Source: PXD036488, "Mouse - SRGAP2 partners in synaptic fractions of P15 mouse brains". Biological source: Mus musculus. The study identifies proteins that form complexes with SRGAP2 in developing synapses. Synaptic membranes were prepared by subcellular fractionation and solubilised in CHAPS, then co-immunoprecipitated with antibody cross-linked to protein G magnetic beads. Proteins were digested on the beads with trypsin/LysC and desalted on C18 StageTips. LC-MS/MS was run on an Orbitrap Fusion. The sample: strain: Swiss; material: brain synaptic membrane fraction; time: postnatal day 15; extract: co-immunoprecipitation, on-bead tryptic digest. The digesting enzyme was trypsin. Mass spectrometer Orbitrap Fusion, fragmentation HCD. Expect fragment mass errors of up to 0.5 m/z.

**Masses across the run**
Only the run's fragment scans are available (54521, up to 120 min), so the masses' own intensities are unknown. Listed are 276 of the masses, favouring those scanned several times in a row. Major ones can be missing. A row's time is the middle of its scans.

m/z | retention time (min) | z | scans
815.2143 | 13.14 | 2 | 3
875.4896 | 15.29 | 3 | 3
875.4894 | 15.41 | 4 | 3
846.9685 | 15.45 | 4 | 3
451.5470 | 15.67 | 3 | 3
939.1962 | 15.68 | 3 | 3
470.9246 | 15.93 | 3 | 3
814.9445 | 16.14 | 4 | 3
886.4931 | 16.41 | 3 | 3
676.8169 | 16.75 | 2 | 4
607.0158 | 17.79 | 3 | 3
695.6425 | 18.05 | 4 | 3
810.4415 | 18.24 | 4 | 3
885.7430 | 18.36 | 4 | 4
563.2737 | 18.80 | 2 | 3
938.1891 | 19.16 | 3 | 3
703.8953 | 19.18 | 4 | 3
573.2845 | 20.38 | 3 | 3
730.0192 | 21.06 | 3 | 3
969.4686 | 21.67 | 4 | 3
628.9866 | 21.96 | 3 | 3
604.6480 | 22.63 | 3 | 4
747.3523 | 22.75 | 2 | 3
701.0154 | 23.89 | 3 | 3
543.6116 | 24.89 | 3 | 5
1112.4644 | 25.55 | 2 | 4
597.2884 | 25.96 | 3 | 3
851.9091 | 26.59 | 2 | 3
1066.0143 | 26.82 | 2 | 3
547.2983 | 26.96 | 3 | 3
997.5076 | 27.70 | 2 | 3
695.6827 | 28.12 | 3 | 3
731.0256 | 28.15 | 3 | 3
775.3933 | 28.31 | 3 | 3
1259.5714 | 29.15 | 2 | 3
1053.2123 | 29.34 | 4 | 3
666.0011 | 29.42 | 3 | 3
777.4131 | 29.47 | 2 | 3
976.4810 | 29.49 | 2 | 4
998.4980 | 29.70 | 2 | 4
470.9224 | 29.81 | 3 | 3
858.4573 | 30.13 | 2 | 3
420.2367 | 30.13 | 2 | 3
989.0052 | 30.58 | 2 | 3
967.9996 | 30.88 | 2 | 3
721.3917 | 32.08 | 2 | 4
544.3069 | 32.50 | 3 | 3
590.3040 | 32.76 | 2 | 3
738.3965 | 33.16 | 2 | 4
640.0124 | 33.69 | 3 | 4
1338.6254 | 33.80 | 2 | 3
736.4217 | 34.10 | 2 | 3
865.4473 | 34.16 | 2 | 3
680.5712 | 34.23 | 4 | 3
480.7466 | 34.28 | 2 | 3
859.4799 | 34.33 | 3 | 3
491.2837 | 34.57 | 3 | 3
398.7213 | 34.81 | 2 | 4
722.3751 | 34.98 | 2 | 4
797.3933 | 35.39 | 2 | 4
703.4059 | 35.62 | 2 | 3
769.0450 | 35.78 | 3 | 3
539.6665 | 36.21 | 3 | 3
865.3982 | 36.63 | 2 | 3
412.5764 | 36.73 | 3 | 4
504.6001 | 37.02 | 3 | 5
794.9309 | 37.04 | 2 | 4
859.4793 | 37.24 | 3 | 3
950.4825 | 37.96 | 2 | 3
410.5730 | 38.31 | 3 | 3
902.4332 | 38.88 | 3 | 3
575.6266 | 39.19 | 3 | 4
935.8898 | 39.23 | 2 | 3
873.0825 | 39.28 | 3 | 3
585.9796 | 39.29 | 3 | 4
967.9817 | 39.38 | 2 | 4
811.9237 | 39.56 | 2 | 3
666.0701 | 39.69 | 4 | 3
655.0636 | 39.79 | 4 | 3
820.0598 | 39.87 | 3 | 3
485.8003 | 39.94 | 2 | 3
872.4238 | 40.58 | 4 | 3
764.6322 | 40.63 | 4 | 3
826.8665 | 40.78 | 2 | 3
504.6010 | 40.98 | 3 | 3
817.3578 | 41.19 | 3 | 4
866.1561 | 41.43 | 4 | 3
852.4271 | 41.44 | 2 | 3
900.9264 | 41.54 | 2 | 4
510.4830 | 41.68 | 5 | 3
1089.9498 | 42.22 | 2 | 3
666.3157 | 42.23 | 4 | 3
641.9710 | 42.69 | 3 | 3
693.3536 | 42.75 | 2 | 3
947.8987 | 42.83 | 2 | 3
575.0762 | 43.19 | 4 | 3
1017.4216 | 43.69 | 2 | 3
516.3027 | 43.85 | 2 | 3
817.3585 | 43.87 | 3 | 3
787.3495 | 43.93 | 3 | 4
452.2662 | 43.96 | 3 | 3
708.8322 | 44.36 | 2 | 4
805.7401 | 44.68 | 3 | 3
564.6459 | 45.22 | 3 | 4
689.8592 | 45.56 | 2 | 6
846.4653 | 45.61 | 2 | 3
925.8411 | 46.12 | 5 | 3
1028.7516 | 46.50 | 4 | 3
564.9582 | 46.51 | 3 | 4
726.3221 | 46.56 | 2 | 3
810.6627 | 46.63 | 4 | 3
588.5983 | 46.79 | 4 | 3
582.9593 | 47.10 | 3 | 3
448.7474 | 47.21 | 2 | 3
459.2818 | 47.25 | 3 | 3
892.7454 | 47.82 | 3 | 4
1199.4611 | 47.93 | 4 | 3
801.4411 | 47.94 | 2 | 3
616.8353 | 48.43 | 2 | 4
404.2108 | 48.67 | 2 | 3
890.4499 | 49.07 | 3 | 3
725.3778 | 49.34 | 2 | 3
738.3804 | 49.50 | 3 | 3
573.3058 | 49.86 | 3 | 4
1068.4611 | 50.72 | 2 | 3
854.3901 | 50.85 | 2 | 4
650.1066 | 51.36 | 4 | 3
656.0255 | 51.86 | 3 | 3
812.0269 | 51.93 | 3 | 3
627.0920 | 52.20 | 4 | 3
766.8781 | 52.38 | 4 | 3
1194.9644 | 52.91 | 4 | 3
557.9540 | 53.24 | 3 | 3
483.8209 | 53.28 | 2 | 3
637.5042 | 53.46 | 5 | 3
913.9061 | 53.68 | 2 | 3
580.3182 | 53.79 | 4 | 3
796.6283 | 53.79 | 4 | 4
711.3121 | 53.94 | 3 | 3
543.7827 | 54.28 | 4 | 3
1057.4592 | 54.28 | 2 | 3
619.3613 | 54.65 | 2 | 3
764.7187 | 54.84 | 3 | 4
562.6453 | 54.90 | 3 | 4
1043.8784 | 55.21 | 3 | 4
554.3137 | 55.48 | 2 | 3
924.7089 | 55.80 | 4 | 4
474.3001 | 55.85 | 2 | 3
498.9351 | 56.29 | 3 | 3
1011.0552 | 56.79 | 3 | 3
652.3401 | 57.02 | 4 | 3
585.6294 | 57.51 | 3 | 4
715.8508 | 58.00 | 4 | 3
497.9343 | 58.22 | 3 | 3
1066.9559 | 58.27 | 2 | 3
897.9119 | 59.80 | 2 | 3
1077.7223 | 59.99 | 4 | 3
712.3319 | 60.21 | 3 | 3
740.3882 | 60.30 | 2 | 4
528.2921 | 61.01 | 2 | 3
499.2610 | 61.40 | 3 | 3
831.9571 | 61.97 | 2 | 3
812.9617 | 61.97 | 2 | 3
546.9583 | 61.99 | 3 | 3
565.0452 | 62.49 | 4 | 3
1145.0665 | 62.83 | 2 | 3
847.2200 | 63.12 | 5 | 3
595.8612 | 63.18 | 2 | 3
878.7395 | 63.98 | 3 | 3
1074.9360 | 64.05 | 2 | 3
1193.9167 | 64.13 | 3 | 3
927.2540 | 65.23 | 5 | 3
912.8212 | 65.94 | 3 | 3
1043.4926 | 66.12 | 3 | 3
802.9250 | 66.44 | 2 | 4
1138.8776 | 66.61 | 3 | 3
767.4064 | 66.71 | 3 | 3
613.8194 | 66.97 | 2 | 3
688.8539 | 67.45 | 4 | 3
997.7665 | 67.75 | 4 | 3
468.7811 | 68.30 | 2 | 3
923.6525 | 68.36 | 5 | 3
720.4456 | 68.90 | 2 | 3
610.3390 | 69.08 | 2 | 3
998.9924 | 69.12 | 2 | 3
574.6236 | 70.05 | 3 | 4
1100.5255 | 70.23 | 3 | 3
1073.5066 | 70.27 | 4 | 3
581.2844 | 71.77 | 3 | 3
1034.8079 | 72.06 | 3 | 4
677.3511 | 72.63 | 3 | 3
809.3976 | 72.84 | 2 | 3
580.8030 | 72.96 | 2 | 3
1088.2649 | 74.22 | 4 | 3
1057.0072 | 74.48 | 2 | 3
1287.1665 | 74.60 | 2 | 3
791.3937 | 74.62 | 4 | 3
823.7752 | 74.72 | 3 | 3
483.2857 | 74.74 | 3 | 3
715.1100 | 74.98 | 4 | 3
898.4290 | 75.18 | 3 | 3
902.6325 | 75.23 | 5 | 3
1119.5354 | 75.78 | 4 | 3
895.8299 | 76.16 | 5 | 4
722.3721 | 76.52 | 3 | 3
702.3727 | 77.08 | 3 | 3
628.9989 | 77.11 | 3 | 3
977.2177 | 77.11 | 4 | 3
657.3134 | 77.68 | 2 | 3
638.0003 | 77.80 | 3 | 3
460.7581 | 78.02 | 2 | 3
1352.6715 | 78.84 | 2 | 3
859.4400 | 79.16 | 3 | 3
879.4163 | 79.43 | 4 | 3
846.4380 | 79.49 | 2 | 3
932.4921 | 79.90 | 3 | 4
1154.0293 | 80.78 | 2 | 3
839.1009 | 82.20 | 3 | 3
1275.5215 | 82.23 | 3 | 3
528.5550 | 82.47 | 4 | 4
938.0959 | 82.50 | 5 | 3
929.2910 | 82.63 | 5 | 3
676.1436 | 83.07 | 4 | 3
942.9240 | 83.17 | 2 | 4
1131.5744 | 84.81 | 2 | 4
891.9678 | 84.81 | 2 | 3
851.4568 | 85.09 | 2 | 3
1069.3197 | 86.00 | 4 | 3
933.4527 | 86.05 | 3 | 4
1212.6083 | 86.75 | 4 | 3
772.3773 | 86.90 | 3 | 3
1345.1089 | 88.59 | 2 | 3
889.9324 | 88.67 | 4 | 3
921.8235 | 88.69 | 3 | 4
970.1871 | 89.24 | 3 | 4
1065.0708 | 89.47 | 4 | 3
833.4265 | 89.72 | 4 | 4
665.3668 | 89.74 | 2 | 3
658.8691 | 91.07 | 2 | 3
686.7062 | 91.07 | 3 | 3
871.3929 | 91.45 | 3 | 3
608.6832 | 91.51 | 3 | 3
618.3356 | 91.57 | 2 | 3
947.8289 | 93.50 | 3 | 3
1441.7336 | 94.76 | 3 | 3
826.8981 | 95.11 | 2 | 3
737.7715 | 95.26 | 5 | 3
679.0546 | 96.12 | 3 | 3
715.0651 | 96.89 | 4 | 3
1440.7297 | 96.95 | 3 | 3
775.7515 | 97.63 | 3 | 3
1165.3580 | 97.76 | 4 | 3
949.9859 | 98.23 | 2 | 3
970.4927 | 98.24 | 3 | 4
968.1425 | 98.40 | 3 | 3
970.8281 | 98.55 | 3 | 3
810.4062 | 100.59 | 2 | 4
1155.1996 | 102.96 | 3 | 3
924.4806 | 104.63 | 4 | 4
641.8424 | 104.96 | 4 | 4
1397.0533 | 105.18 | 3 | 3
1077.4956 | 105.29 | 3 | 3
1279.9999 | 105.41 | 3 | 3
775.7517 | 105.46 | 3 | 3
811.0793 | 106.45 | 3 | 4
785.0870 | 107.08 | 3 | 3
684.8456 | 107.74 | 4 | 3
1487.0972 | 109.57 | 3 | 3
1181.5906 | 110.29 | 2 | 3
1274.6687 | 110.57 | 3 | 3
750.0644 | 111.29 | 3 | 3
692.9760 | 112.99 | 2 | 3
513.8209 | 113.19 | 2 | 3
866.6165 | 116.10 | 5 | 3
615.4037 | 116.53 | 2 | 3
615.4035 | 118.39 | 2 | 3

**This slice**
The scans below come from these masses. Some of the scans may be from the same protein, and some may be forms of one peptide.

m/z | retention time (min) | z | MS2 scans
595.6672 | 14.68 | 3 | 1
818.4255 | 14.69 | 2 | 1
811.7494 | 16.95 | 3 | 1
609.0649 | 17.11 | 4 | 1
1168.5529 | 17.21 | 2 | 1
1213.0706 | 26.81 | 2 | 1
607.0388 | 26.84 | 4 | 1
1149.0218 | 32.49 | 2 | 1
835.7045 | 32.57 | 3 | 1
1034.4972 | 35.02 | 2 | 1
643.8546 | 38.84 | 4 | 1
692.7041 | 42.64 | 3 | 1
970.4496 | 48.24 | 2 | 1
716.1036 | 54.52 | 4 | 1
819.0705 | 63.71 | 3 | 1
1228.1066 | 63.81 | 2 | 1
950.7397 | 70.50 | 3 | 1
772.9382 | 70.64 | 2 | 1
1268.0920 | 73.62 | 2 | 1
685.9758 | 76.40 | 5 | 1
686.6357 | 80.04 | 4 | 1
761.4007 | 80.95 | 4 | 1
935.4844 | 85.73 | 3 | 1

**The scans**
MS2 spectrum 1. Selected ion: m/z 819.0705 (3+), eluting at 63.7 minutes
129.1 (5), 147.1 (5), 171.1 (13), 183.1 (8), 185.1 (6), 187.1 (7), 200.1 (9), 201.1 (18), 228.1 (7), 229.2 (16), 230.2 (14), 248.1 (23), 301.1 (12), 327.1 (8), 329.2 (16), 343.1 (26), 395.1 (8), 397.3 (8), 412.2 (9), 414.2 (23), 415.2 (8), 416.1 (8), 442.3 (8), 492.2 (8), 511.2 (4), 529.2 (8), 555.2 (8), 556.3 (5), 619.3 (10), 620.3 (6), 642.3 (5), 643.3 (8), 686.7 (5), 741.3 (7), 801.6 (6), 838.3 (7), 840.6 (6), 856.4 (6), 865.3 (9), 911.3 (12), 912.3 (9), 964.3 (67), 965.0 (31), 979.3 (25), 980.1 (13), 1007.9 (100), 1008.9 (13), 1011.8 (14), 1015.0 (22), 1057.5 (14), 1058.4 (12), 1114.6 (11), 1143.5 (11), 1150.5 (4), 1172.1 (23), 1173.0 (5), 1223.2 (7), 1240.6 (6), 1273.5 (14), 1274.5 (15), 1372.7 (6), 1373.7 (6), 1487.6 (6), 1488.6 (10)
Fragment ions: 129.1 (y1-H2O), 147.1 (y1), 171.1 (b2), 200.1 (a3), 228.1 (b3), 248.1 (y2), 343.1 (b4), 414.2 (a5), 442.3 (b5), 492.2 (y4), 511.2 (b6-H2O), 529.2 (b6), 686.7 (y12++), 801.6 (b16++), 838.3 (b9-NH3), 865.3 (y15++), 911.3 (y8), 912.3 (y8 M+1), 964.3 (y17++), 1007.9 (y18++), 1057.5 (y19++), 1058.4 (y9), 1114.6 (y20++), 1143.5 (y21++), 1273.5 (y11), 1372.7 (y12), 1487.6 (y13)
Top hit: LGGDVSPTQIDVSQFGSFKEDTK
Estimated confidence: almost certain

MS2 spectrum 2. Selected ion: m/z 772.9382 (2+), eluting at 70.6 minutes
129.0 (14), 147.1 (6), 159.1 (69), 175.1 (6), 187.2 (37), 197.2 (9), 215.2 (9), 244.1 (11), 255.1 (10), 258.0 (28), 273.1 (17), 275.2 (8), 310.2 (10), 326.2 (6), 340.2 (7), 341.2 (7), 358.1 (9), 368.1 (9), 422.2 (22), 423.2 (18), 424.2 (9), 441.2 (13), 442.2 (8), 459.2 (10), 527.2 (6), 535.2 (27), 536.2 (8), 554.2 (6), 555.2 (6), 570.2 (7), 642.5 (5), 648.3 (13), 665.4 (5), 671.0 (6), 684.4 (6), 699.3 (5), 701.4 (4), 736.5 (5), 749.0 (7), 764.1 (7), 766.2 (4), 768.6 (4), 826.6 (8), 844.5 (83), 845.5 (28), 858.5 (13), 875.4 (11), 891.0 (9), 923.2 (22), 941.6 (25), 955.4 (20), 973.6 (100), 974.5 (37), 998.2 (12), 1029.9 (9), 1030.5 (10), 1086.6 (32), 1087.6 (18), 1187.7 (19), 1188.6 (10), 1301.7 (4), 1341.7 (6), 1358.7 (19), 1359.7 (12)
Fragment ions: 129.0 (y1-H2O), 147.1 (y1), 159.1 (a2), 187.2 (b2), 244.1 (b3), 258.0 (y2-NH3), 275.2 (y2), 340.2 (b4-H2O), 341.2 (b4-NH3), 358.1 (b4), 422.2 (y3), 441.2 (b5-H2O), 459.2 (b5), 535.2 (y4), 536.2 (y4 M+1), 554.2 (b6-H2O), 642.5 (y11-H2O++), 648.3 (y5), 671.0 (y12-H2O++), 684.4 (b7-NH3), 701.4 (b7), 764.1 (precursor-H2O++), 844.5 (y7), 845.5 (y7 M+1), 973.6 (y8), 974.5 (y8 M+1), 1086.6 (y9), 1087.6 (y9 M+1), 1187.7 (y10), 1188.6 (y10 M+1), 1301.7 (y11), 1341.7 (y12-NH3), 1358.7 (y12), 1359.7 (y12 M+1)
Top hit: SVGNTIEPVILFQK
Estimated confidence: almost certain

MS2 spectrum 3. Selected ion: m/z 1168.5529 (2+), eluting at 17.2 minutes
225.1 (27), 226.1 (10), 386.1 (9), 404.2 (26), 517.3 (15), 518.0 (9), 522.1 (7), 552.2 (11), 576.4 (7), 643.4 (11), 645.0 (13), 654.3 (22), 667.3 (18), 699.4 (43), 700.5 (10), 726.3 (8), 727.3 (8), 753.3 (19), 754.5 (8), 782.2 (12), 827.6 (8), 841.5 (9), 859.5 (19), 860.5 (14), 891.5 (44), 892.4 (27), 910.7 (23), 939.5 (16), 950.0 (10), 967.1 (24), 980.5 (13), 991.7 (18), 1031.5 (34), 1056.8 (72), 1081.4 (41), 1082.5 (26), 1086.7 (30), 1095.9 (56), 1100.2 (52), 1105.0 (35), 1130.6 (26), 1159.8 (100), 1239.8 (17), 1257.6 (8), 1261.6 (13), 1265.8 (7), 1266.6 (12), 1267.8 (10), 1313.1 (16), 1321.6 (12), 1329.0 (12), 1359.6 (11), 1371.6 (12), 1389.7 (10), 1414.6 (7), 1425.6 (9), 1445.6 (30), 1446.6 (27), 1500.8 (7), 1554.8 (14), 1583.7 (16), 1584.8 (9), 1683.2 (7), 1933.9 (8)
Fragment ions: 225.1 (b2), 386.1 (y3-H2O), 404.2 (y3), 517.3 (y4), 552.2 (b5), 654.3 (y5), 667.3 (b6), 699.4 (b13++), 753.3 (y6), 754.5 (y6 M+1), 782.2 (b7), 939.5 (y8), 967.1 (b18++), 980.5 (b9-H2O), 1031.5 (b19++), 1056.8 (y19++), 1095.9 (b20++), 1100.2 (y20++), 1159.8 (precursor-H2O++), 1321.6 (y12-NH3), 1425.6 (y13), 1554.8 (y14), 1583.7 (b15), 1584.8 (b15 M+1)
Top hit: HSPTEDDESAKAEADVHLKEK
Estimated confidence: almost certain

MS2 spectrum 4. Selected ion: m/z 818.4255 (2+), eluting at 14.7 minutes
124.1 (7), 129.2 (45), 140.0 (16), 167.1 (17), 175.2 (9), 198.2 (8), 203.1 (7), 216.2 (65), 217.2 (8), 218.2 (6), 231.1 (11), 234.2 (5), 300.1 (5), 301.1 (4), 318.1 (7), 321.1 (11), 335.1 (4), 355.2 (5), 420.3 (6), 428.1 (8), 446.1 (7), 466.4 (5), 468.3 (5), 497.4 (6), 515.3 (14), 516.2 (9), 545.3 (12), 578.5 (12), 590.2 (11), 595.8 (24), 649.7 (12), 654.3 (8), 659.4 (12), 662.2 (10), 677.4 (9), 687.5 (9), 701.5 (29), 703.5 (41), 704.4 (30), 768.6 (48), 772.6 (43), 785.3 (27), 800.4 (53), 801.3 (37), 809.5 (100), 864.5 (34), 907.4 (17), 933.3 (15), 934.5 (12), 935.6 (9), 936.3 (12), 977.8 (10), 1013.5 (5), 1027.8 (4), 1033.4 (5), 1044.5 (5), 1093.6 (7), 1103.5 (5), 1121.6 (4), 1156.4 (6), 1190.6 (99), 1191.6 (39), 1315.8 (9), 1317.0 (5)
Fragment ions: 129.2 (y1-H2O), 203.1 (a2), 231.1 (b2), 234.2 (y2), 300.1 (b3-H2O), 318.1 (b3), 321.1 (y3), 420.3 (y4), 428.1 (b4-H2O), 446.1 (b4), 515.3 (a5), 595.8 (y11++), 659.4 (y6-H2O), 677.4 (y6), 703.5 (y13++), 809.5 (precursor-H2O++), 907.4 (y8), 1093.6 (y10), 1190.6 (y11), 1191.6 (y11 M+1), 1315.8 (b12)
Top hit: TESKPSVTEKEVSSK
Estimated confidence: almost certain

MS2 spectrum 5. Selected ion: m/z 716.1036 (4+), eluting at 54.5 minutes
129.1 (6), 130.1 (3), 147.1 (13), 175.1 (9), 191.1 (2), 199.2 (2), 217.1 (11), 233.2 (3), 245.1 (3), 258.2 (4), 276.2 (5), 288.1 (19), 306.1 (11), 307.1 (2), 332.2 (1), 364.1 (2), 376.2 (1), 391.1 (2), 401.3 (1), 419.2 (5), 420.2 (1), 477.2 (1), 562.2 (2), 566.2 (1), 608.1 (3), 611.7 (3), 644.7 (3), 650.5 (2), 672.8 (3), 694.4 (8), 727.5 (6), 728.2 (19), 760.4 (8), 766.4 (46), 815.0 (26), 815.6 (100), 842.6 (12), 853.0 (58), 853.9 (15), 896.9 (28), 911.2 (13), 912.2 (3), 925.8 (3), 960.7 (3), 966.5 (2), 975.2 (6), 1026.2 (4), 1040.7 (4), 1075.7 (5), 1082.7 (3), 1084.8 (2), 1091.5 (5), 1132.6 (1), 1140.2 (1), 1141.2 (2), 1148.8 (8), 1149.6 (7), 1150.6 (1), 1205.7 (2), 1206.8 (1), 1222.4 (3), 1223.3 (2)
Fragment ions: 129.1 (y1-H2O), 147.1 (y1 or a2), 175.1 (b2), 258.2 (y2-H2O), 276.2 (y2), 288.1 (b3-H2O), 306.1 (b3), 419.2 (b4), 420.2 (b4 M+1), 728.2 (y19+++), 766.4 (y20+++), 815.0 (y21+++), 842.6 (y15++), 853.0 (y22+++), 896.9 (y23+++), 911.2 (y16++), 975.2 (y17++), 1040.7 (y18++), 1222.4 (y21++)
Top hit: SSMLFDTMQHHLALNRDLTTSSVEK
Estimated confidence: almost certain

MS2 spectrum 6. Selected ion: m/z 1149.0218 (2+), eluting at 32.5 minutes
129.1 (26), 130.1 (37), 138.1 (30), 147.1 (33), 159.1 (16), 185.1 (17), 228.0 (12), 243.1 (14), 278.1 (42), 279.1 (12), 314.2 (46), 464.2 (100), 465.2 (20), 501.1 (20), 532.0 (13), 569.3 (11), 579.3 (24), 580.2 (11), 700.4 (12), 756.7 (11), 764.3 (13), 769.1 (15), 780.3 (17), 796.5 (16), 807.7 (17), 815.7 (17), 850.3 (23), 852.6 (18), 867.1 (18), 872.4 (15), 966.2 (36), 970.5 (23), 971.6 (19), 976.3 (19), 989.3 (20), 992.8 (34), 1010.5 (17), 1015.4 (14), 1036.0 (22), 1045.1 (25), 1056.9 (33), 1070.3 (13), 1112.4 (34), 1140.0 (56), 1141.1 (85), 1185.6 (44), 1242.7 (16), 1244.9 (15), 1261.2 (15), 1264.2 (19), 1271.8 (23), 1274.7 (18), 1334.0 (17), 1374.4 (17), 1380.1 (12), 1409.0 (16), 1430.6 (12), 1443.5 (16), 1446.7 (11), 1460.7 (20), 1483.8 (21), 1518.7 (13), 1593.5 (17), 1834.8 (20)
Fragment ions: 129.1 (y1-H2O), 130.1 (y1-NH3), 147.1 (y1), 159.1 (immonium W), 185.1 (b2), 278.1 (y2), 314.2 (b3), 464.2 (y3), 465.2 (y3 M+1), 579.3 (y4), 580.2 (y4 M+1), 780.3 (y6), 796.5 (b7-H2O), 850.3 (y7-NH3), 970.5 (b8), 992.8 (y17++), 1010.5 (b18++), 1056.9 (y18++), 1112.4 (y10), 1140.0 (precursor-H2O++), 1185.6 (b10), 1242.7 (b11), 1430.6 (b13), 1483.8 (y13)
Top hit: IAELEEERSQGSTSNSDWMK
Estimated confidence: almost certain

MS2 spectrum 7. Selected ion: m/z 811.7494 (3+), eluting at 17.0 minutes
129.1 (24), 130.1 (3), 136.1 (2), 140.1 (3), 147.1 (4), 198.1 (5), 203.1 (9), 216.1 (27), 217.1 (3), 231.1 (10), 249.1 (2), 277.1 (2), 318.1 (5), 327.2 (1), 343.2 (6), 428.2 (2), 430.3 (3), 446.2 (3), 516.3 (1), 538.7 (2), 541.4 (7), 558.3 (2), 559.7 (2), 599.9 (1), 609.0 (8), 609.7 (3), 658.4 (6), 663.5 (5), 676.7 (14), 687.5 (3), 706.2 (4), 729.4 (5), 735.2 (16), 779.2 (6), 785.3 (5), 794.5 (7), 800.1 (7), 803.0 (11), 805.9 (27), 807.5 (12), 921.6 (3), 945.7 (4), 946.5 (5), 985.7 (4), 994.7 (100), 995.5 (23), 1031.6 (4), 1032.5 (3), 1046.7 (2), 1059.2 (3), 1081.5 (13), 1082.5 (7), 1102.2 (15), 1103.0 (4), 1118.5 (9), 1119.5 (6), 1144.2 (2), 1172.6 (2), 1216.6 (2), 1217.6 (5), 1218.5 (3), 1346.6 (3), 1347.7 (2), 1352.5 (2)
Relative to scan 4, this peptide measures about 797.39 Da heavier. Shared peaks include that scan's b2, b3 and b4. Moved by the same mass, divided by the ion's charge: scan 4's y2 to 1031.6 (y9 here), y3 to 1118.5 (y10 here), y4 to 1217.6 (y11 here), y11++ to 994.7 (y18++ here), y13++ to 1102.2 (y20++ here).
Fragment ions: 129.1 (y1-H2O), 147.1 (y1), 203.1 (a2), 216.1 (y4++), 231.1 (b2), 318.1 (b3), 343.2 (y3), 430.3 (y4), 446.2 (b4), 558.3 (y5), 609.0 (b11++), 658.4 (b12++), 687.5 (y6), 729.4 (b7), 735.2 (y20+++), 805.9 (precursor-H2O+++), 994.7 (y18++), 1031.6 (y9), 1032.5 (y9 M+1), 1102.2 (y20++), 1118.5 (y10), 1119.5 (y10 M+1), 1144.2 (b21++), 1216.6 (b11), 1217.6 (y11), 1218.5 (y11 M+1), 1346.6 (y12), 1347.7 (y12 M+1)
Top hit: TESKPSVTEKEVSSKEEQSPVK
Estimated confidence: almost certain

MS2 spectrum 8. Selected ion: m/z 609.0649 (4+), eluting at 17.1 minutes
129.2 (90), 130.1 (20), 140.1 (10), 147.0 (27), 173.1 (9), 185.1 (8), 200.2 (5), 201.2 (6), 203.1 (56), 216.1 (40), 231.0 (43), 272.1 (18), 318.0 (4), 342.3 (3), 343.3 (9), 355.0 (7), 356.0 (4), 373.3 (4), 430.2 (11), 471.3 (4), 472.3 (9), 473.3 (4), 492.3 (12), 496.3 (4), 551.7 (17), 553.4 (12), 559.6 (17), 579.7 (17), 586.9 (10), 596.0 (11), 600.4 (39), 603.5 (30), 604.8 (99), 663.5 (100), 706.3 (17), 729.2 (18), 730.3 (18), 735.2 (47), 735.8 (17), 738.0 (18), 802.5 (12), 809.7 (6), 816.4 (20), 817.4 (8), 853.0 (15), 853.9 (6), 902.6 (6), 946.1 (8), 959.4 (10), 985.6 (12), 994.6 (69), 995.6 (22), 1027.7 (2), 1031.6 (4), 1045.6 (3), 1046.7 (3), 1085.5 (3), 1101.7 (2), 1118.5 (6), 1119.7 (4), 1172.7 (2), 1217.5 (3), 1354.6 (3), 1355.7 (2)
Same neutral mass as scan 7, in a different charge state and at about the same time. Recurring here: that scan's y3, y4, y4++, y9, y10, y11, y18++ and y20+++.
Fragment ions: 129.2 (y1-H2O), 147.0 (y1), 203.1 (a2), 216.1 (y4++), 231.0 (b2), 272.1 (b5++), 318.0 (b3), 343.3 (y3), 430.2 (y4), 492.3 (y13+++), 604.8 (precursor-H2O++++), 663.5 (y18+++), 706.3 (y19+++), 735.2 (y20+++), 738.0 (y13++), 802.5 (y14++), 809.7 (b15++), 816.4 (y7), 817.4 (y7 M+1), 853.0 (y15++), 902.6 (y16++), 946.1 (y17++), 959.4 (b9), 985.6 (y18-H2O++), 994.6 (y18++), 1031.6 (y9), 1085.5 (b20-H2O++), 1118.5 (y10), 1119.7 (y10 M+1), 1217.5 (y11)
Top hit: TESKPSVTEKEVSSKEEQSPVK
Estimated confidence: almost certain

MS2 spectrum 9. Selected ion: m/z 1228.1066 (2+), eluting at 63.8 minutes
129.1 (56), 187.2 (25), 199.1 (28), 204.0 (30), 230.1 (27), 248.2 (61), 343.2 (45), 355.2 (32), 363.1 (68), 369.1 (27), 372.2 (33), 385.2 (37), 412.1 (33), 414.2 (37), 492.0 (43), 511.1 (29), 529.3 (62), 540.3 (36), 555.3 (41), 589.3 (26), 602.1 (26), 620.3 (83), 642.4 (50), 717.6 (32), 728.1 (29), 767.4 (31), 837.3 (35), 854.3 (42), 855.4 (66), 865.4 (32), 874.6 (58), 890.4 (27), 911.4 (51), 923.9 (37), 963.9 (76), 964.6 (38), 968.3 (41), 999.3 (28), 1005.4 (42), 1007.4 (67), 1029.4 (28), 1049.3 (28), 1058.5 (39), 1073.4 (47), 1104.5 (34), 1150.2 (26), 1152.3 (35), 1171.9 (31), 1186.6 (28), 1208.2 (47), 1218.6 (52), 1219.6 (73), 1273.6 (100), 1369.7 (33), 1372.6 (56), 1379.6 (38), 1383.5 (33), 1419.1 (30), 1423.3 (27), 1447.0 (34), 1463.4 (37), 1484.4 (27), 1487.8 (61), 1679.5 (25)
The same neutral mass as scan 1, at another charge and at about the same time. Shared peaks include that scan's y2, y8, y9, y11, y12, y13, y15++ and y17++.
Fragment ions: 129.1 (y1-H2O), 230.1 (y2-H2O), 248.2 (y2), 343.2 (b4), 363.1 (y3), 511.1 (b6-H2O), 529.3 (b6), 620.3 (y5), 767.4 (y6), 837.3 (b9-H2O or y7-NH3), 854.3 (y7), 855.4 (b9), 865.4 (y15++), 911.4 (y8), 963.9 (y17++), 1007.4 (y18++), 1058.5 (y9), 1104.5 (b21++), 1186.6 (y10), 1273.6 (y11), 1372.6 (y12), 1487.8 (y13)
Top hit: LGGDVSPTQIDVSQFGSFKEDTK
Estimated confidence: almost certain

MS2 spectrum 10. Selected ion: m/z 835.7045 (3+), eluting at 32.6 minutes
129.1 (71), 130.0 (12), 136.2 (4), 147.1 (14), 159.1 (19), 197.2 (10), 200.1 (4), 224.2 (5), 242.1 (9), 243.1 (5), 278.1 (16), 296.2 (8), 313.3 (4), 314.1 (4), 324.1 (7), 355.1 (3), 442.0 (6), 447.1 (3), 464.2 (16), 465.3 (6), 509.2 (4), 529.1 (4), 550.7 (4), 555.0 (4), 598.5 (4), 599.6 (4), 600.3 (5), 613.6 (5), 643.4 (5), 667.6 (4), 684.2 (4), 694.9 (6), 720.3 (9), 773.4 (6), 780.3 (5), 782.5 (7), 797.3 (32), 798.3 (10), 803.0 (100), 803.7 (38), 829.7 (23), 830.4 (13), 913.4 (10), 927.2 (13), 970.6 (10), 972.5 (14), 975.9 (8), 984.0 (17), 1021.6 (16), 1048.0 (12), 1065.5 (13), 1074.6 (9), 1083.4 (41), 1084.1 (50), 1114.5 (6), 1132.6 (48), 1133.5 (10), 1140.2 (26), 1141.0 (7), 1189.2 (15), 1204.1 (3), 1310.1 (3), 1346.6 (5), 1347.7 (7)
Relative to scan 6, the neutral mass is about 208.06 Da heavier. The peaks in common include that scan's y1, y2, y3 and y6. Shifted by that mass, divided by the ion's charge: that scan's b18++ to 1114.5 (b19++ here).
Fragment ions: 129.1 (y1-H2O), 147.1 (y1), 159.1 (immonium W), 224.2 (b2-H2O), 242.1 (b2), 278.1 (y2), 296.2 (b3-NH3), 313.3 (b3), 447.1 (y3-NH3), 464.2 (y3), 465.3 (y3 M+1), 720.3 (b13-H3PO4++), 773.4 (y13-H2O++), 780.3 (y6), 782.5 (y13++), 803.0 (precursor-H3PO4+++), 829.7 (precursor-H2O+++), 927.2 (y16-H3PO4++), 972.5 (b18-H3PO4++), 975.9 (y16++), 1021.6 (b18++), 1048.0 (y18-H3PO4++), 1065.5 (b19-H3PO4++), 1083.4 (y19-H3PO4++), 1114.5 (b19++), 1132.6 (y19++), 1140.2 (y20-H3PO4++), 1189.2 (y20++)
Top hit: KIAELEEERSQGS[+79.9663]TSNSDWMK
Estimated confidence: about even
Competing matches: KIAELEEERS[+79.9663]QGSTSNSDWMK, less likely; KIAELEEERSQGSTS[+79.9663]NSDWMK, less likely
Same sequence; the site is what is uncertain.

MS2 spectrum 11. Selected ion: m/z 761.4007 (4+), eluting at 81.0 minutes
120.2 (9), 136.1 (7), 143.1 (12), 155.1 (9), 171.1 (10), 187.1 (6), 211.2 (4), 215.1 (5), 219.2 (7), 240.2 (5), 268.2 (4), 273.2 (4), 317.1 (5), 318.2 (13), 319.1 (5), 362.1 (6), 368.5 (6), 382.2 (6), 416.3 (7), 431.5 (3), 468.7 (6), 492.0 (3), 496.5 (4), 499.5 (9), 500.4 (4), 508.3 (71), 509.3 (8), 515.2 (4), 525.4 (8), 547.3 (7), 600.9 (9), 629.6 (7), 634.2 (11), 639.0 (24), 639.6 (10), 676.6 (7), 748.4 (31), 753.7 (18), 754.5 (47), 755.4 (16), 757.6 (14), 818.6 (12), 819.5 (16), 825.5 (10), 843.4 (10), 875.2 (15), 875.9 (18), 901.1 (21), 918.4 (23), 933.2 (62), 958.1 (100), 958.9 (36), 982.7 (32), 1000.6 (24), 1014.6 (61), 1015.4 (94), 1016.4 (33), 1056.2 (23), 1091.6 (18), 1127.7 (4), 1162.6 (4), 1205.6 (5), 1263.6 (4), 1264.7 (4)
Fragment ions: 416.3 (y3), 468.7 (b8++), 508.3 (y9++), 525.4 (b9++), 547.3 (y4), 634.2 (y5), 639.0 (b17+++), 748.4 (y6), 757.6 (b13++), 843.4 (b15++ or y7-H2O), 901.1 (b16++), 918.4 (y8), 958.1 (b17++), 1014.6 (b18++), 1015.4 (y9), 1016.4 (y9 M+1), 1091.6 (b20++), 1162.6 (b10), 1263.6 (b11), 1264.7 (b11 M+1)
Top hit: HLDRVDSILLTHIGDDNLPGINSMLQR
Estimated confidence: almost certain

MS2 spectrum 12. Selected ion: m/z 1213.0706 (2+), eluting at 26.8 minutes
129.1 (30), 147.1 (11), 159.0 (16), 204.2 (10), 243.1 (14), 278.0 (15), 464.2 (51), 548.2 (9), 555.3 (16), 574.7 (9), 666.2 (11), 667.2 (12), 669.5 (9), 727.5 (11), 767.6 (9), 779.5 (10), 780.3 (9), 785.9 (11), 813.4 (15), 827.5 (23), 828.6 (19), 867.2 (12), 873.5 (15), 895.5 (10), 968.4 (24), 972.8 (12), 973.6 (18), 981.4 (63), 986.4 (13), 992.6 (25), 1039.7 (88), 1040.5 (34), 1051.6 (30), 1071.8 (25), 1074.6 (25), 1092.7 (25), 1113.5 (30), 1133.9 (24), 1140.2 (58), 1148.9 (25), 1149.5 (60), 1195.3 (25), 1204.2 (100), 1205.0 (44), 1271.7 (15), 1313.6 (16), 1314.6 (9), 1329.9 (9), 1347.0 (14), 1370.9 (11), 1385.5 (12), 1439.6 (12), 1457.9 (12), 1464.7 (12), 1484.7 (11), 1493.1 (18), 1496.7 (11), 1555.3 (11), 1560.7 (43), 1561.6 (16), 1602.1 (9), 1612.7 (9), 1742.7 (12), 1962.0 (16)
Relative to scan 6, this peptide measures about 128.10 Da heavier. The peaks in common include scan 6's y1, y2, y3 and y17++. Moved by the same mass, divided by the ion's charge: that scan's b10 to 1313.6 (b11 here), b11 to 1370.9 (b12 here), b18++ to 1074.6 (b19++ here).
Fragment ions: 129.1 (y1-H2O), 147.1 (y1), 159.0 (immonium W), 278.0 (y2), 464.2 (y3), 555.3 (b5), 666.2 (y5), 667.2 (b6-NH3), 813.4 (b7), 867.2 (y7), 968.4 (y8), 981.4 (b18++), 992.6 (y17++), 1074.6 (b19++), 1092.7 (y19++), 1140.2 (b20++ or y20-H2O++), 1148.9 (y20++), 1204.2 (precursor-H2O++), 1313.6 (b11), 1314.6 (b11 M+1), 1370.9 (b12), 1439.6 (b13-H2O), 1457.9 (b13), 1612.7 (y14), 1742.7 (b16-NH3), 1962.0 (b18)
Top hit: KIAELEEERSQGSTSNSDWMK
Estimated confidence: almost certain

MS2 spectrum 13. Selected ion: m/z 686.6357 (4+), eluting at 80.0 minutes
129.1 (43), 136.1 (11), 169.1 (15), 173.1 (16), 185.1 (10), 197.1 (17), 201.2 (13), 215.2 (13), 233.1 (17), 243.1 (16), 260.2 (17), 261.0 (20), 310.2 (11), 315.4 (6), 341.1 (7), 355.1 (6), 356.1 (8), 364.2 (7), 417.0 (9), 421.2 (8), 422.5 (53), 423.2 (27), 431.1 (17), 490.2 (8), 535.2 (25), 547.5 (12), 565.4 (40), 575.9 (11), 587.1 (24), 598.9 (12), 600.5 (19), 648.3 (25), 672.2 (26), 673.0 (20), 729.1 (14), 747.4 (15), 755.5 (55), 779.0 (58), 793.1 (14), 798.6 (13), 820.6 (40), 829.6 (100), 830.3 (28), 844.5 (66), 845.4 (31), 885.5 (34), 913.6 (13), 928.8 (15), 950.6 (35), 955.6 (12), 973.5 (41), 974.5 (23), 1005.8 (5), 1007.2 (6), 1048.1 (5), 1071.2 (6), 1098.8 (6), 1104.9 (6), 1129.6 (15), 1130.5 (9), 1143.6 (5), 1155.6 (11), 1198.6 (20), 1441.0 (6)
Compared with scan 2, the neutral mass is about 1198.65 Da heavier. Recurring here: that scan's y4, y5, y7 and y8.
Fragment ions: 129.1 (y1-H2O), 173.1 (a2), 201.2 (b2), 422.5 (y3 or y7++), 535.2 (y4), 600.5 (b10++), 648.3 (y5), 747.4 (y6), 779.0 (b14++), 820.6 (b15-H2O++), 829.6 (b15++), 844.5 (y7), 845.4 (y7 M+1), 950.6 (b17++), 955.6 (y8-H2O), 973.5 (y8), 974.5 (y8 M+1), 1104.9 (b20++)
Top hit: LSMKPEPLFRSVGNTIEPVILFQK
Estimated confidence: highly likely

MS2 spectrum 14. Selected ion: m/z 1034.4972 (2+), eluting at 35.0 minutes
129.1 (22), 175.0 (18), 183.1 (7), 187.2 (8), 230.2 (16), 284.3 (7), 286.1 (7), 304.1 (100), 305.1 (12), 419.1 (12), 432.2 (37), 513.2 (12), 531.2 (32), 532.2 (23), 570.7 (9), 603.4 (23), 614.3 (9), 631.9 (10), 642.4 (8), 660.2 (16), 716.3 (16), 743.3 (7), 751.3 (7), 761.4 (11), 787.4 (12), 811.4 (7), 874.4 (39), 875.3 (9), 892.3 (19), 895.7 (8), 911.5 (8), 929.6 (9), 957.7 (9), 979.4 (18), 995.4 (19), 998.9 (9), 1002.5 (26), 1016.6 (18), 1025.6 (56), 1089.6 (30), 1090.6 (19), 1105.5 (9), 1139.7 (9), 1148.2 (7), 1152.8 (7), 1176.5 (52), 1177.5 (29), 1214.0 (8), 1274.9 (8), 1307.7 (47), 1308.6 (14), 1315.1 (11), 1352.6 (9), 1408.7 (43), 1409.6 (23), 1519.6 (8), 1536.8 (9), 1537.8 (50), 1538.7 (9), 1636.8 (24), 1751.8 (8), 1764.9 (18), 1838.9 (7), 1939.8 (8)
Fragment ions: 175.0 (y1), 230.2 (b2), 286.1 (y2-H2O), 304.1 (y2), 419.1 (y3), 432.2 (b4), 513.2 (b5-H2O), 531.2 (b5), 603.4 (y5), 642.4 (b6-H2O), 660.2 (b6), 716.3 (y6), 743.3 (b7-H2O), 761.4 (b7), 787.4 (y7), 874.4 (y8), 892.3 (b8), 979.4 (b9), 1002.5 (y9), 1025.6 (precursor-H2O++), 1089.6 (y10), 1090.6 (y10 M+1), 1176.5 (y11), 1307.7 (y12), 1308.6 (y12 M+1), 1352.6 (b13), 1408.7 (y13), 1409.6 (y13 M+1), 1519.6 (b15-NH3 or y14-H2O), 1536.8 (b15), 1537.8 (y14), 1538.7 (y14 M+1), 1636.8 (y15), 1751.8 (y16), 1764.9 (b17), 1838.9 (y17), 1939.8 (y18)
Top hit: KTSDVETMSSQSALALDER
Estimated confidence: almost certain

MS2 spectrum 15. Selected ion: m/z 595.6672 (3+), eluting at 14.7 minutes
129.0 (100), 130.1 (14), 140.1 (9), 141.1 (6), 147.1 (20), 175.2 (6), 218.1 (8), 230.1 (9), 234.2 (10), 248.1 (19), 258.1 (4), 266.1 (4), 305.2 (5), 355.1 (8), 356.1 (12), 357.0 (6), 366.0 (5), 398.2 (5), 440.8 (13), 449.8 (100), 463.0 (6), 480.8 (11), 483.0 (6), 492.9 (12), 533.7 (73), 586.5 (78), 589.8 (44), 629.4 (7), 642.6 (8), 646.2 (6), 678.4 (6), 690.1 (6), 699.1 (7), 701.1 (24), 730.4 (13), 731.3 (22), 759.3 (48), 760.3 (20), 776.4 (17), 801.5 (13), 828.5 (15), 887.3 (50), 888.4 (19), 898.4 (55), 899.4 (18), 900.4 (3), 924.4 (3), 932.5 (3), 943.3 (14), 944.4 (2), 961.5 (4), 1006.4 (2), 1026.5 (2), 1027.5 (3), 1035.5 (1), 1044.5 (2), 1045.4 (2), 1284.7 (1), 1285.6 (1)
Fragment ions: 129.0 (y1-H2O), 147.1 (y1), 234.2 (y2), 305.2 (y3), 440.8 (y9-H2O++), 449.8 (y9++), 492.9 (b9++), 533.7 (y15+++), 589.8 (precursor-H2O+++), 629.4 (y6), 642.6 (b12++), 646.2 (b6), 678.4 (y13++), 730.4 (y7), 731.3 (a7), 759.3 (b7), 760.3 (b7 M+1), 776.4 (b15++), 801.5 (y8), 887.3 (b8), 888.4 (b8 M+1), 898.4 (y9), 899.4 (y9 M+1), 1026.5 (y10), 1284.7 (b12), 1285.6 (b12 M+1)
Top hit: ADSRESLKPATKPVASK
Estimated confidence: almost certain

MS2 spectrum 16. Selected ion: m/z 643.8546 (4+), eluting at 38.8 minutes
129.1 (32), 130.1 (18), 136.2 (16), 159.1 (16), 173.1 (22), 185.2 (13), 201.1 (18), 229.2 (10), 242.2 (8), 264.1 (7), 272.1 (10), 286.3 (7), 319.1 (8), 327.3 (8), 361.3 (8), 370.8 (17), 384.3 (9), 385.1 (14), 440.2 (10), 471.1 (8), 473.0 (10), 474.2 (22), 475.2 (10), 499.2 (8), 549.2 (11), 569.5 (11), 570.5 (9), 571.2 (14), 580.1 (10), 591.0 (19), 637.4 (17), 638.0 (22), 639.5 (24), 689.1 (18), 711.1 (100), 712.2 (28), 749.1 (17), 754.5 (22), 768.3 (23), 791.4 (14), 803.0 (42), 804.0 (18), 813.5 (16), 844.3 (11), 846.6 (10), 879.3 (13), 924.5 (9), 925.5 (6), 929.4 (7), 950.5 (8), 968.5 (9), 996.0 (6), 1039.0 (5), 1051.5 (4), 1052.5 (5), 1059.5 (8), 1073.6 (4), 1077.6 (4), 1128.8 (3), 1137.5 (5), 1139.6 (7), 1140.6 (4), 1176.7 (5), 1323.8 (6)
Fragment ions: 173.1 (a2), 201.1 (b2), 361.3 (y3), 474.2 (y4), 571.2 (y5), 639.5 (precursor-H2O++++), 711.1 (y13++), 754.5 (y14++), 768.3 (b8), 791.4 (y23+++), 803.0 (y15++), 813.5 (b17-H2O++), 846.6 (y16++), 929.4 (y8), 950.5 (b10-H2O), 968.5 (b10), 1039.0 (y20++), 1139.6 (y10), 1140.6 (y10 M+1), 1323.8 (y12)
Top hit: LSPAKSPSLSPSPPSPIEKTPLGER
Estimated confidence: almost certain

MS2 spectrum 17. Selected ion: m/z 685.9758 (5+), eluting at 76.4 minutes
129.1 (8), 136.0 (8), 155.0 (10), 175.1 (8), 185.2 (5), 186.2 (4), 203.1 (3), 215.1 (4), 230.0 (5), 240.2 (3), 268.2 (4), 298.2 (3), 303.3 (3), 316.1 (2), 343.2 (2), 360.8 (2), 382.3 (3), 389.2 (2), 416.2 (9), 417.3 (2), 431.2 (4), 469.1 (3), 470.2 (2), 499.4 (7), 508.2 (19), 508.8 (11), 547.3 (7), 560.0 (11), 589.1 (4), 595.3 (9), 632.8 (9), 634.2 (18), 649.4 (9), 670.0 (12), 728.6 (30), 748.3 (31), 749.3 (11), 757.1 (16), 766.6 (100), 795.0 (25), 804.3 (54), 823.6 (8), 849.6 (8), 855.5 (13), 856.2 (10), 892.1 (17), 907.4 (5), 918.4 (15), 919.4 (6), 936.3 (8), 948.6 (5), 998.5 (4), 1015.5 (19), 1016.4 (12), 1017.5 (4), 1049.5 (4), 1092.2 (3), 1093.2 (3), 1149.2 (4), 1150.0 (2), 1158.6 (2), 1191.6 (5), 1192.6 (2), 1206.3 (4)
Fragment ions: 175.1 (y1), 303.3 (y2), 416.2 (y3), 417.3 (y3 M+1), 431.2 (y7++), 508.2 (y9++), 547.3 (y4), 560.0 (b9++), 595.3 (b15+++), 632.8 (b16+++), 634.2 (y5), 728.6 (b19+++), 748.3 (y6 or b6), 766.6 (b20+++), 804.3 (b21+++), 823.6 (b14++), 855.5 (b23+++), 892.1 (b15++), 918.4 (y8), 919.4 (y8 M+1), 948.6 (b16++), 998.5 (y9-NH3), 1015.5 (y9), 1016.4 (y9 M+1), 1092.2 (b19++), 1149.2 (b20++)
Top hit: LIRHLDRVDSILLTHIGDDNLPGINSMLQR at M+1
Estimated confidence: almost certain

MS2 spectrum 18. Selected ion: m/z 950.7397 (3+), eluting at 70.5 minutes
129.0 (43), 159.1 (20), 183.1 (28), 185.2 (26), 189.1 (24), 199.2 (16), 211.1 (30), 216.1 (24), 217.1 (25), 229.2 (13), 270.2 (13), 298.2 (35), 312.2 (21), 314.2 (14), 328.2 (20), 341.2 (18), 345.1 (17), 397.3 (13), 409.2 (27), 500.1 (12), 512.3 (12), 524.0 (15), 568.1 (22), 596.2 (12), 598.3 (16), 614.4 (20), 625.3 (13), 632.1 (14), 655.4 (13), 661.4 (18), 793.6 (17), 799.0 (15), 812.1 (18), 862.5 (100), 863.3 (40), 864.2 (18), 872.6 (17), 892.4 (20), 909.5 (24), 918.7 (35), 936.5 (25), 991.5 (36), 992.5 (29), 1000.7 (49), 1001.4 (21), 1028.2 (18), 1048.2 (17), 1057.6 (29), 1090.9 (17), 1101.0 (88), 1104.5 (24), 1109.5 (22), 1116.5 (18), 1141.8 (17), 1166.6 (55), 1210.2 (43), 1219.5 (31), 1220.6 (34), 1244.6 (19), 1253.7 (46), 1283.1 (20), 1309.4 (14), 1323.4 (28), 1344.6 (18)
Fragment ions: 189.1 (a2), 217.1 (b2), 328.2 (b3-NH3 or y5++), 345.1 (b3), 409.2 (y3), 524.0 (y4), 632.1 (b6-H2O), 655.4 (y5), 862.5 (y15++), 936.5 (y16++), 1000.7 (y17++), 1057.6 (y18++), 1101.0 (y19++), 1109.5 (b10-NH3), 1166.6 (y20++), 1210.2 (y21++), 1253.7 (y22++), 1323.4 (y11)
Top hit: SEQSSMSIEFGQESPEHSFAMDFSR
Estimated confidence: almost certain

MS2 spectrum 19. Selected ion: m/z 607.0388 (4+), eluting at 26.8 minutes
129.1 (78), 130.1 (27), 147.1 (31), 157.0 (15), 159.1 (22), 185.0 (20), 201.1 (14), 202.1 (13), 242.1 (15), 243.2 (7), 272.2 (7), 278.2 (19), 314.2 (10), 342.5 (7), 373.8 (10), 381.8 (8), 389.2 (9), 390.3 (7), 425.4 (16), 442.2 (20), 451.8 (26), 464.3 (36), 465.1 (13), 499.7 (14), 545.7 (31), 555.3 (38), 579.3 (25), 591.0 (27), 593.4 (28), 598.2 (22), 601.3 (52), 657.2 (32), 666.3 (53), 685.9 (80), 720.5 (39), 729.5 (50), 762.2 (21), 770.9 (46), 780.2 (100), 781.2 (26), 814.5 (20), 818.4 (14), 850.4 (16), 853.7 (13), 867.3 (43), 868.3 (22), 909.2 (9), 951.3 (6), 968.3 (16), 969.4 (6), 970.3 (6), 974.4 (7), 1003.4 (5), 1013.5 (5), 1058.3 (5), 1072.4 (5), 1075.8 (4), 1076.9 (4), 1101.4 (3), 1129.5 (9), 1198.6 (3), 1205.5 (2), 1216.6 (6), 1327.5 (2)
The same neutral mass as scan 12, at another charge and at about the same time. Shared peaks include that scan's b5, y1, y3, y5, y7 and y8.
Fragment ions: 129.1 (y1-H2O), 147.1 (y1), 157.0 (b3++), 159.1 (immonium W), 242.1 (b2), 278.2 (y2 or b5++), 442.2 (b4), 464.3 (y3), 465.1 (y3 M+1), 555.3 (b5), 579.3 (y4), 593.4 (b10++), 657.2 (b11++), 666.3 (y5), 685.9 (b12++), 720.5 (b13-H2O++), 729.5 (b13++), 770.9 (b14-H2O++), 780.2 (y6 or b14++), 814.5 (b15-H2O++), 850.4 (y7-NH3), 867.3 (y7), 868.3 (y7 M+1), 951.3 (y8-NH3), 968.3 (y8), 969.4 (y8 M+1), 1327.5 (y12)
Top hit: KIAELEEERSQGSTSNSDWMK
Estimated confidence: almost certain

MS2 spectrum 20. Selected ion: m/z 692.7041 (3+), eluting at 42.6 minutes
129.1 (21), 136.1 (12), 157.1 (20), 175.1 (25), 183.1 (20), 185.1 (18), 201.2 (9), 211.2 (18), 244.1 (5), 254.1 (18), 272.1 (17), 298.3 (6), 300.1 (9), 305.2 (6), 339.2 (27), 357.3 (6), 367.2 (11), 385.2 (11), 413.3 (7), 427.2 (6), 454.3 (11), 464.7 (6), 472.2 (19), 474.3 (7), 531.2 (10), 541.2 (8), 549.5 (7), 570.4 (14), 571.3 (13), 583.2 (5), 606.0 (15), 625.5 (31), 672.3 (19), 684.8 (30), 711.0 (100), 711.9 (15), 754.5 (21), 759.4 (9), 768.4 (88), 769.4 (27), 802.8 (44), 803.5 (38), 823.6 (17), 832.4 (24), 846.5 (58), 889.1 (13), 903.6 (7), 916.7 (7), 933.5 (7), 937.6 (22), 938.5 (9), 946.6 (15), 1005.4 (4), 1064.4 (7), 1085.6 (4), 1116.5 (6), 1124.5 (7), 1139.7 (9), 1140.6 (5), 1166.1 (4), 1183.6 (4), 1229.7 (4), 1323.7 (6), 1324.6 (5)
Relative to scan 16, the neutral mass is about 496.30 Da lighter. Shared peaks include that scan's y4, y5, y10, y12, y13++, y14++, y15++ and y16++. Moved by the same mass: scan 16's b8 to 272.1 (b3 here), b10 to 472.2 (b5 here).
Fragment ions: 157.1 (a2 or y1-H2O), 175.1 (y1), 185.1 (b2), 244.1 (a3), 254.1 (b3-H2O), 272.1 (b3), 357.3 (a4), 367.2 (b4-H2O), 385.2 (b4), 454.3 (b5-H2O), 472.2 (b5), 474.3 (y4), 570.4 (y10++), 571.3 (y5), 672.3 (y6), 711.0 (y13++), 754.5 (y14++), 802.8 (y15++), 832.4 (b9-H2O), 846.5 (y16++), 937.6 (b10 or y18-H2O++), 946.6 (y18++), 1139.7 (y10), 1140.6 (y10 M+1), 1323.7 (y12), 1324.6 (y12 M+1)
Top hit: SPSLSPSPPSPIEKTPLGER
Estimated confidence: almost certain

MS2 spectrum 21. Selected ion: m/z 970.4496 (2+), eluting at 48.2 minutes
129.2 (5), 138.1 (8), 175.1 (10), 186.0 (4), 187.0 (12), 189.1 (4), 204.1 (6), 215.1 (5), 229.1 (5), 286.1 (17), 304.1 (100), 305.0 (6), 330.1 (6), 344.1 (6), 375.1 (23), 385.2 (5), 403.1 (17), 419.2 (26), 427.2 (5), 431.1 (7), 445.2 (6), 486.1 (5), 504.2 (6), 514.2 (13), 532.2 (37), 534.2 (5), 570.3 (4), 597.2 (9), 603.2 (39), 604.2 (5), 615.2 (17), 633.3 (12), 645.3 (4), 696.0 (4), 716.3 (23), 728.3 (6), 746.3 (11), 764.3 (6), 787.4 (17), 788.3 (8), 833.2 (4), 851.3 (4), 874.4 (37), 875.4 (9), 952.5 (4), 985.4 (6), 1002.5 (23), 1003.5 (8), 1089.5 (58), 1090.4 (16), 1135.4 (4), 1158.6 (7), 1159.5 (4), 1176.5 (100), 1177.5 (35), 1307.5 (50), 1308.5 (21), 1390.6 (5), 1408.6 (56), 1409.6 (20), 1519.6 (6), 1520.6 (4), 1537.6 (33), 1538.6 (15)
Against scan 14, this peptide measures about 128.10 Da lighter. The peaks in common include scan 14's y7, y8, y9, y10, y11, y12, y13 and y14. Shifted by that mass: scan 14's b5 to 403.1 (b4 here), b7 to 633.3 (b6 here), b8 to 764.3 (b7 here), b9 to 851.3 (b8 here).
Fragment ions: 175.1 (y1), 189.1 (b2), 286.1 (y2-H2O or b3-H2O), 304.1 (y2), 375.1 (a4), 385.2 (b4-H2O), 403.1 (b4), 419.2 (y3), 504.2 (a5), 514.2 (y4-H2O or b5-H2O), 532.2 (y4 or b5), 603.2 (y5), 604.2 (y5 M+1), 615.2 (b6-H2O), 633.3 (b6), 645.3 (y12-H2O++), 716.3 (y6), 746.3 (b7-H2O), 764.3 (b7), 787.4 (y7), 788.3 (y7 M+1), 833.2 (b8-H2O), 851.3 (b8), 874.4 (y8), 875.4 (y8 M+1), 985.4 (y9-NH3), 1002.5 (y9), 1003.5 (y9 M+1), 1089.5 (y10), 1090.4 (y10 M+1), 1135.4 (b11-H2O), 1158.6 (y11-H2O), 1176.5 (y11), 1177.5 (y11 M+1), 1307.5 (y12), 1308.5 (y12 M+1), 1408.6 (y13), 1409.6 (y13 M+1), 1519.6 (y14-H2O), 1537.6 (y14), 1538.6 (y14 M+1)
Top hit: TSDVETMSSQSALALDER
Estimated confidence: almost certain

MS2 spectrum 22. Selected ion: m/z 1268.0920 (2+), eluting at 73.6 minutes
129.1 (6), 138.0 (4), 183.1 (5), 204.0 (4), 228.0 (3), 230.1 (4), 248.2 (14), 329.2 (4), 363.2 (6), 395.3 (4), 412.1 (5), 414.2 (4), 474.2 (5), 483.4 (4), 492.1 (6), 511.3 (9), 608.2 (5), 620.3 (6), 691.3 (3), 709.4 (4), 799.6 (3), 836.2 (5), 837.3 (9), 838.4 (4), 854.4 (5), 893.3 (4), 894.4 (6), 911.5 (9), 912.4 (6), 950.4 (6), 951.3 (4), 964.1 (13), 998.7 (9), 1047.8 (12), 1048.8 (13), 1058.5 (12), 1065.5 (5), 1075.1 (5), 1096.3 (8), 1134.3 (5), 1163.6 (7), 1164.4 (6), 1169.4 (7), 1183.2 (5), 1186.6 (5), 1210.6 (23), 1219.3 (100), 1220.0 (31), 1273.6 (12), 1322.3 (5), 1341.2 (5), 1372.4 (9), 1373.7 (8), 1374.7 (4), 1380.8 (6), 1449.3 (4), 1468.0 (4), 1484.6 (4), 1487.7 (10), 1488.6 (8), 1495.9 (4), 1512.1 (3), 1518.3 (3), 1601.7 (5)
Relative to scan 9, this peptide measures about 79.97 Da heavier. Recurring here: scan 9's y5, y7, y8, y9, y10, y11, y13 and y17++.
Fragment ions: 129.1 (y1-H2O), 228.0 (b3), 230.1 (y2-H2O), 248.2 (y2), 363.2 (y3), 414.2 (a5), 474.2 (y4-H2O), 492.1 (y4), 511.3 (b6-H3PO4), 608.2 (b7-H3PO4), 620.3 (y5), 709.4 (b8-H3PO4), 837.3 (b9-H3PO4 or y7-NH3), 854.4 (y7), 894.4 (y8-NH3), 911.5 (y8), 912.4 (y8 M+1), 950.4 (b10-H3PO4), 951.3 (b10-H3PO4 M+1), 964.1 (y17++), 998.7 (y18-H3PO4++), 1047.8 (y18++ or y19-H3PO4++), 1058.5 (y9), 1065.5 (b11-H3PO4), 1163.6 (b11), 1164.4 (b11 M+1), 1183.2 (y21++), 1186.6 (y10), 1219.3 (precursor-H3PO4++), 1273.6 (y11), 1487.7 (y13), 1488.6 (y13 M+1)
Top hit: LGGDVS[+79.9663]PTQIDVSQFGSFKEDTK
Estimated confidence: highly likely

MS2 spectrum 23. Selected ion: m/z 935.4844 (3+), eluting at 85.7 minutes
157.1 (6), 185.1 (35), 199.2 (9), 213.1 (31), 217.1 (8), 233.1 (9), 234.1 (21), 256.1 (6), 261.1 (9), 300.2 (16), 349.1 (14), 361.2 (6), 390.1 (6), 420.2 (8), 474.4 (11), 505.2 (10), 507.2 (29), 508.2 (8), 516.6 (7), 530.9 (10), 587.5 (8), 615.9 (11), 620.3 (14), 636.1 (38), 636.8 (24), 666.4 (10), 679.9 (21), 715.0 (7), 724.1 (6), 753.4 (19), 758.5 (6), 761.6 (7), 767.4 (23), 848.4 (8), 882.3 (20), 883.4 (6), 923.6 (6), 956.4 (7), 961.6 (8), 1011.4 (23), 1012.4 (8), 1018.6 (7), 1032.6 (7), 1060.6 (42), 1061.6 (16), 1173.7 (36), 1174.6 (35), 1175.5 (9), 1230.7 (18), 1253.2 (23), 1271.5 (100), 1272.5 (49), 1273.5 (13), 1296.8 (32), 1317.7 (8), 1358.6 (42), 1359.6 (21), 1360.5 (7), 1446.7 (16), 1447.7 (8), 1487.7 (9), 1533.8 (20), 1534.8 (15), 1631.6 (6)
Fragment ions: 185.1 (a2), 199.2 (b4++), 213.1 (b2), 217.1 (y2-NH3), 234.1 (y2), 300.2 (b3), 349.1 (y3), 420.2 (y4), 474.4 (b9++), 507.2 (y5), 508.2 (y5 M+1), 530.9 (b10++), 587.5 (b11++), 615.9 (b12++), 620.3 (y6), 636.1 (y11++), 666.4 (b6), 679.9 (y12++), 715.0 (b14-H2O++), 724.1 (b14++), 753.4 (b7), 758.5 (b15-H2O++), 767.4 (y7 or b15++), 882.3 (y8), 883.4 (y8 M+1), 1011.4 (y9), 1012.4 (y9 M+1), 1032.6 (a10), 1060.6 (b10), 1061.6 (b10 M+1), 1173.7 (b11), 1230.7 (b12), 1253.2 (y23++), 1271.5 (y11), 1272.5 (y11 M+1), 1296.8 (y24++), 1317.7 (b13), 1358.6 (y12), 1359.6 (y12 M+1), 1446.7 (b14), 1447.7 (b14 M+1), 1487.7 (y13), 1533.8 (b15), 1534.8 (b15 M+1), 1631.6 (y15)
Top hit: VLSPLRSPPLLGSESPYEDFLSADSK
Estimated confidence: almost certain

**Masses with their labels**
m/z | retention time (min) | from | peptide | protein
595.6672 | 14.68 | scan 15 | ADSRESLKPATKPVASK | Map1b
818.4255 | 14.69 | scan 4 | TESKPSVTEKEVSSK | Map1b
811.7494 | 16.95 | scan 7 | TESKPSVTEKEVSSKEEQSPVK | Map1b
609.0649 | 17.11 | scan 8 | TESKPSVTEKEVSSKEEQSPVK | Map1b
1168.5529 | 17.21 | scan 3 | HSPTEDDESAKAEADVHLKEK | Map1b
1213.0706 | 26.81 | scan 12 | KIAELEEERSQGSTSNSDWMK | Map1b
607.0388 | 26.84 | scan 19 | KIAELEEERSQGSTSNSDWMK | Map1b
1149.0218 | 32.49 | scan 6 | IAELEEERSQGSTSNSDWMK | Map1b
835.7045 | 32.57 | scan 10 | KIAELEEERSQGS[+79.9663]TSNSDWMK (site uncertain) | Map1b
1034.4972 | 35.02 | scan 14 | KTSDVETMSSQSALALDER | Map1b
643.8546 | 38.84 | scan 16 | LSPAKSPSLSPSPPSPIEKTPLGER | Map1b
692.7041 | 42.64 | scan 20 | SPSLSPSPPSPIEKTPLGER | Map1b
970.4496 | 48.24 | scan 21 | TSDVETMSSQSALALDER | Map1b
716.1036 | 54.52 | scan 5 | SSMLFDTMQHHLALNRDLTTSSVEK | Map1b
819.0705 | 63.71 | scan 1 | LGGDVSPTQIDVSQFGSFKEDTK | Map1b
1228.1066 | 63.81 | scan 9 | LGGDVSPTQIDVSQFGSFKEDTK | Map1b
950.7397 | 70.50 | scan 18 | SEQSSMSIEFGQESPEHSFAMDFSR | a variant or close relative of Map1b
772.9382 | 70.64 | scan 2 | SVGNTIEPVILFQK | Map1b
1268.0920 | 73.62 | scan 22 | LGGDVS[+79.9663]PTQIDVSQFGSFKEDTK | Map1b
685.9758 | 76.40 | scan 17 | LIRHLDRVDSILLTHIGDDNLPGINSMLQR at M+1 | Map1b
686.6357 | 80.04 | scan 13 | LSMKPEPLFRSVGNTIEPVILFQK | Map1b
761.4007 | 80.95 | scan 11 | HLDRVDSILLTHIGDDNLPGINSMLQR | Map1b
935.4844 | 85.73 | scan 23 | VLSPLRSPPLLGSESPYEDFLSADSK | Map1b

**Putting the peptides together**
- Scans 1, 2, 3, 4, 5, 6, 7, 8, 9, 10, 11, 12, 13, 14, 15, 16, 17, 18, 19, 20, 21, 22 and 23: 18 peptides of Microtubule-associated protein 1B (Map1b, P14873) or of its close relatives.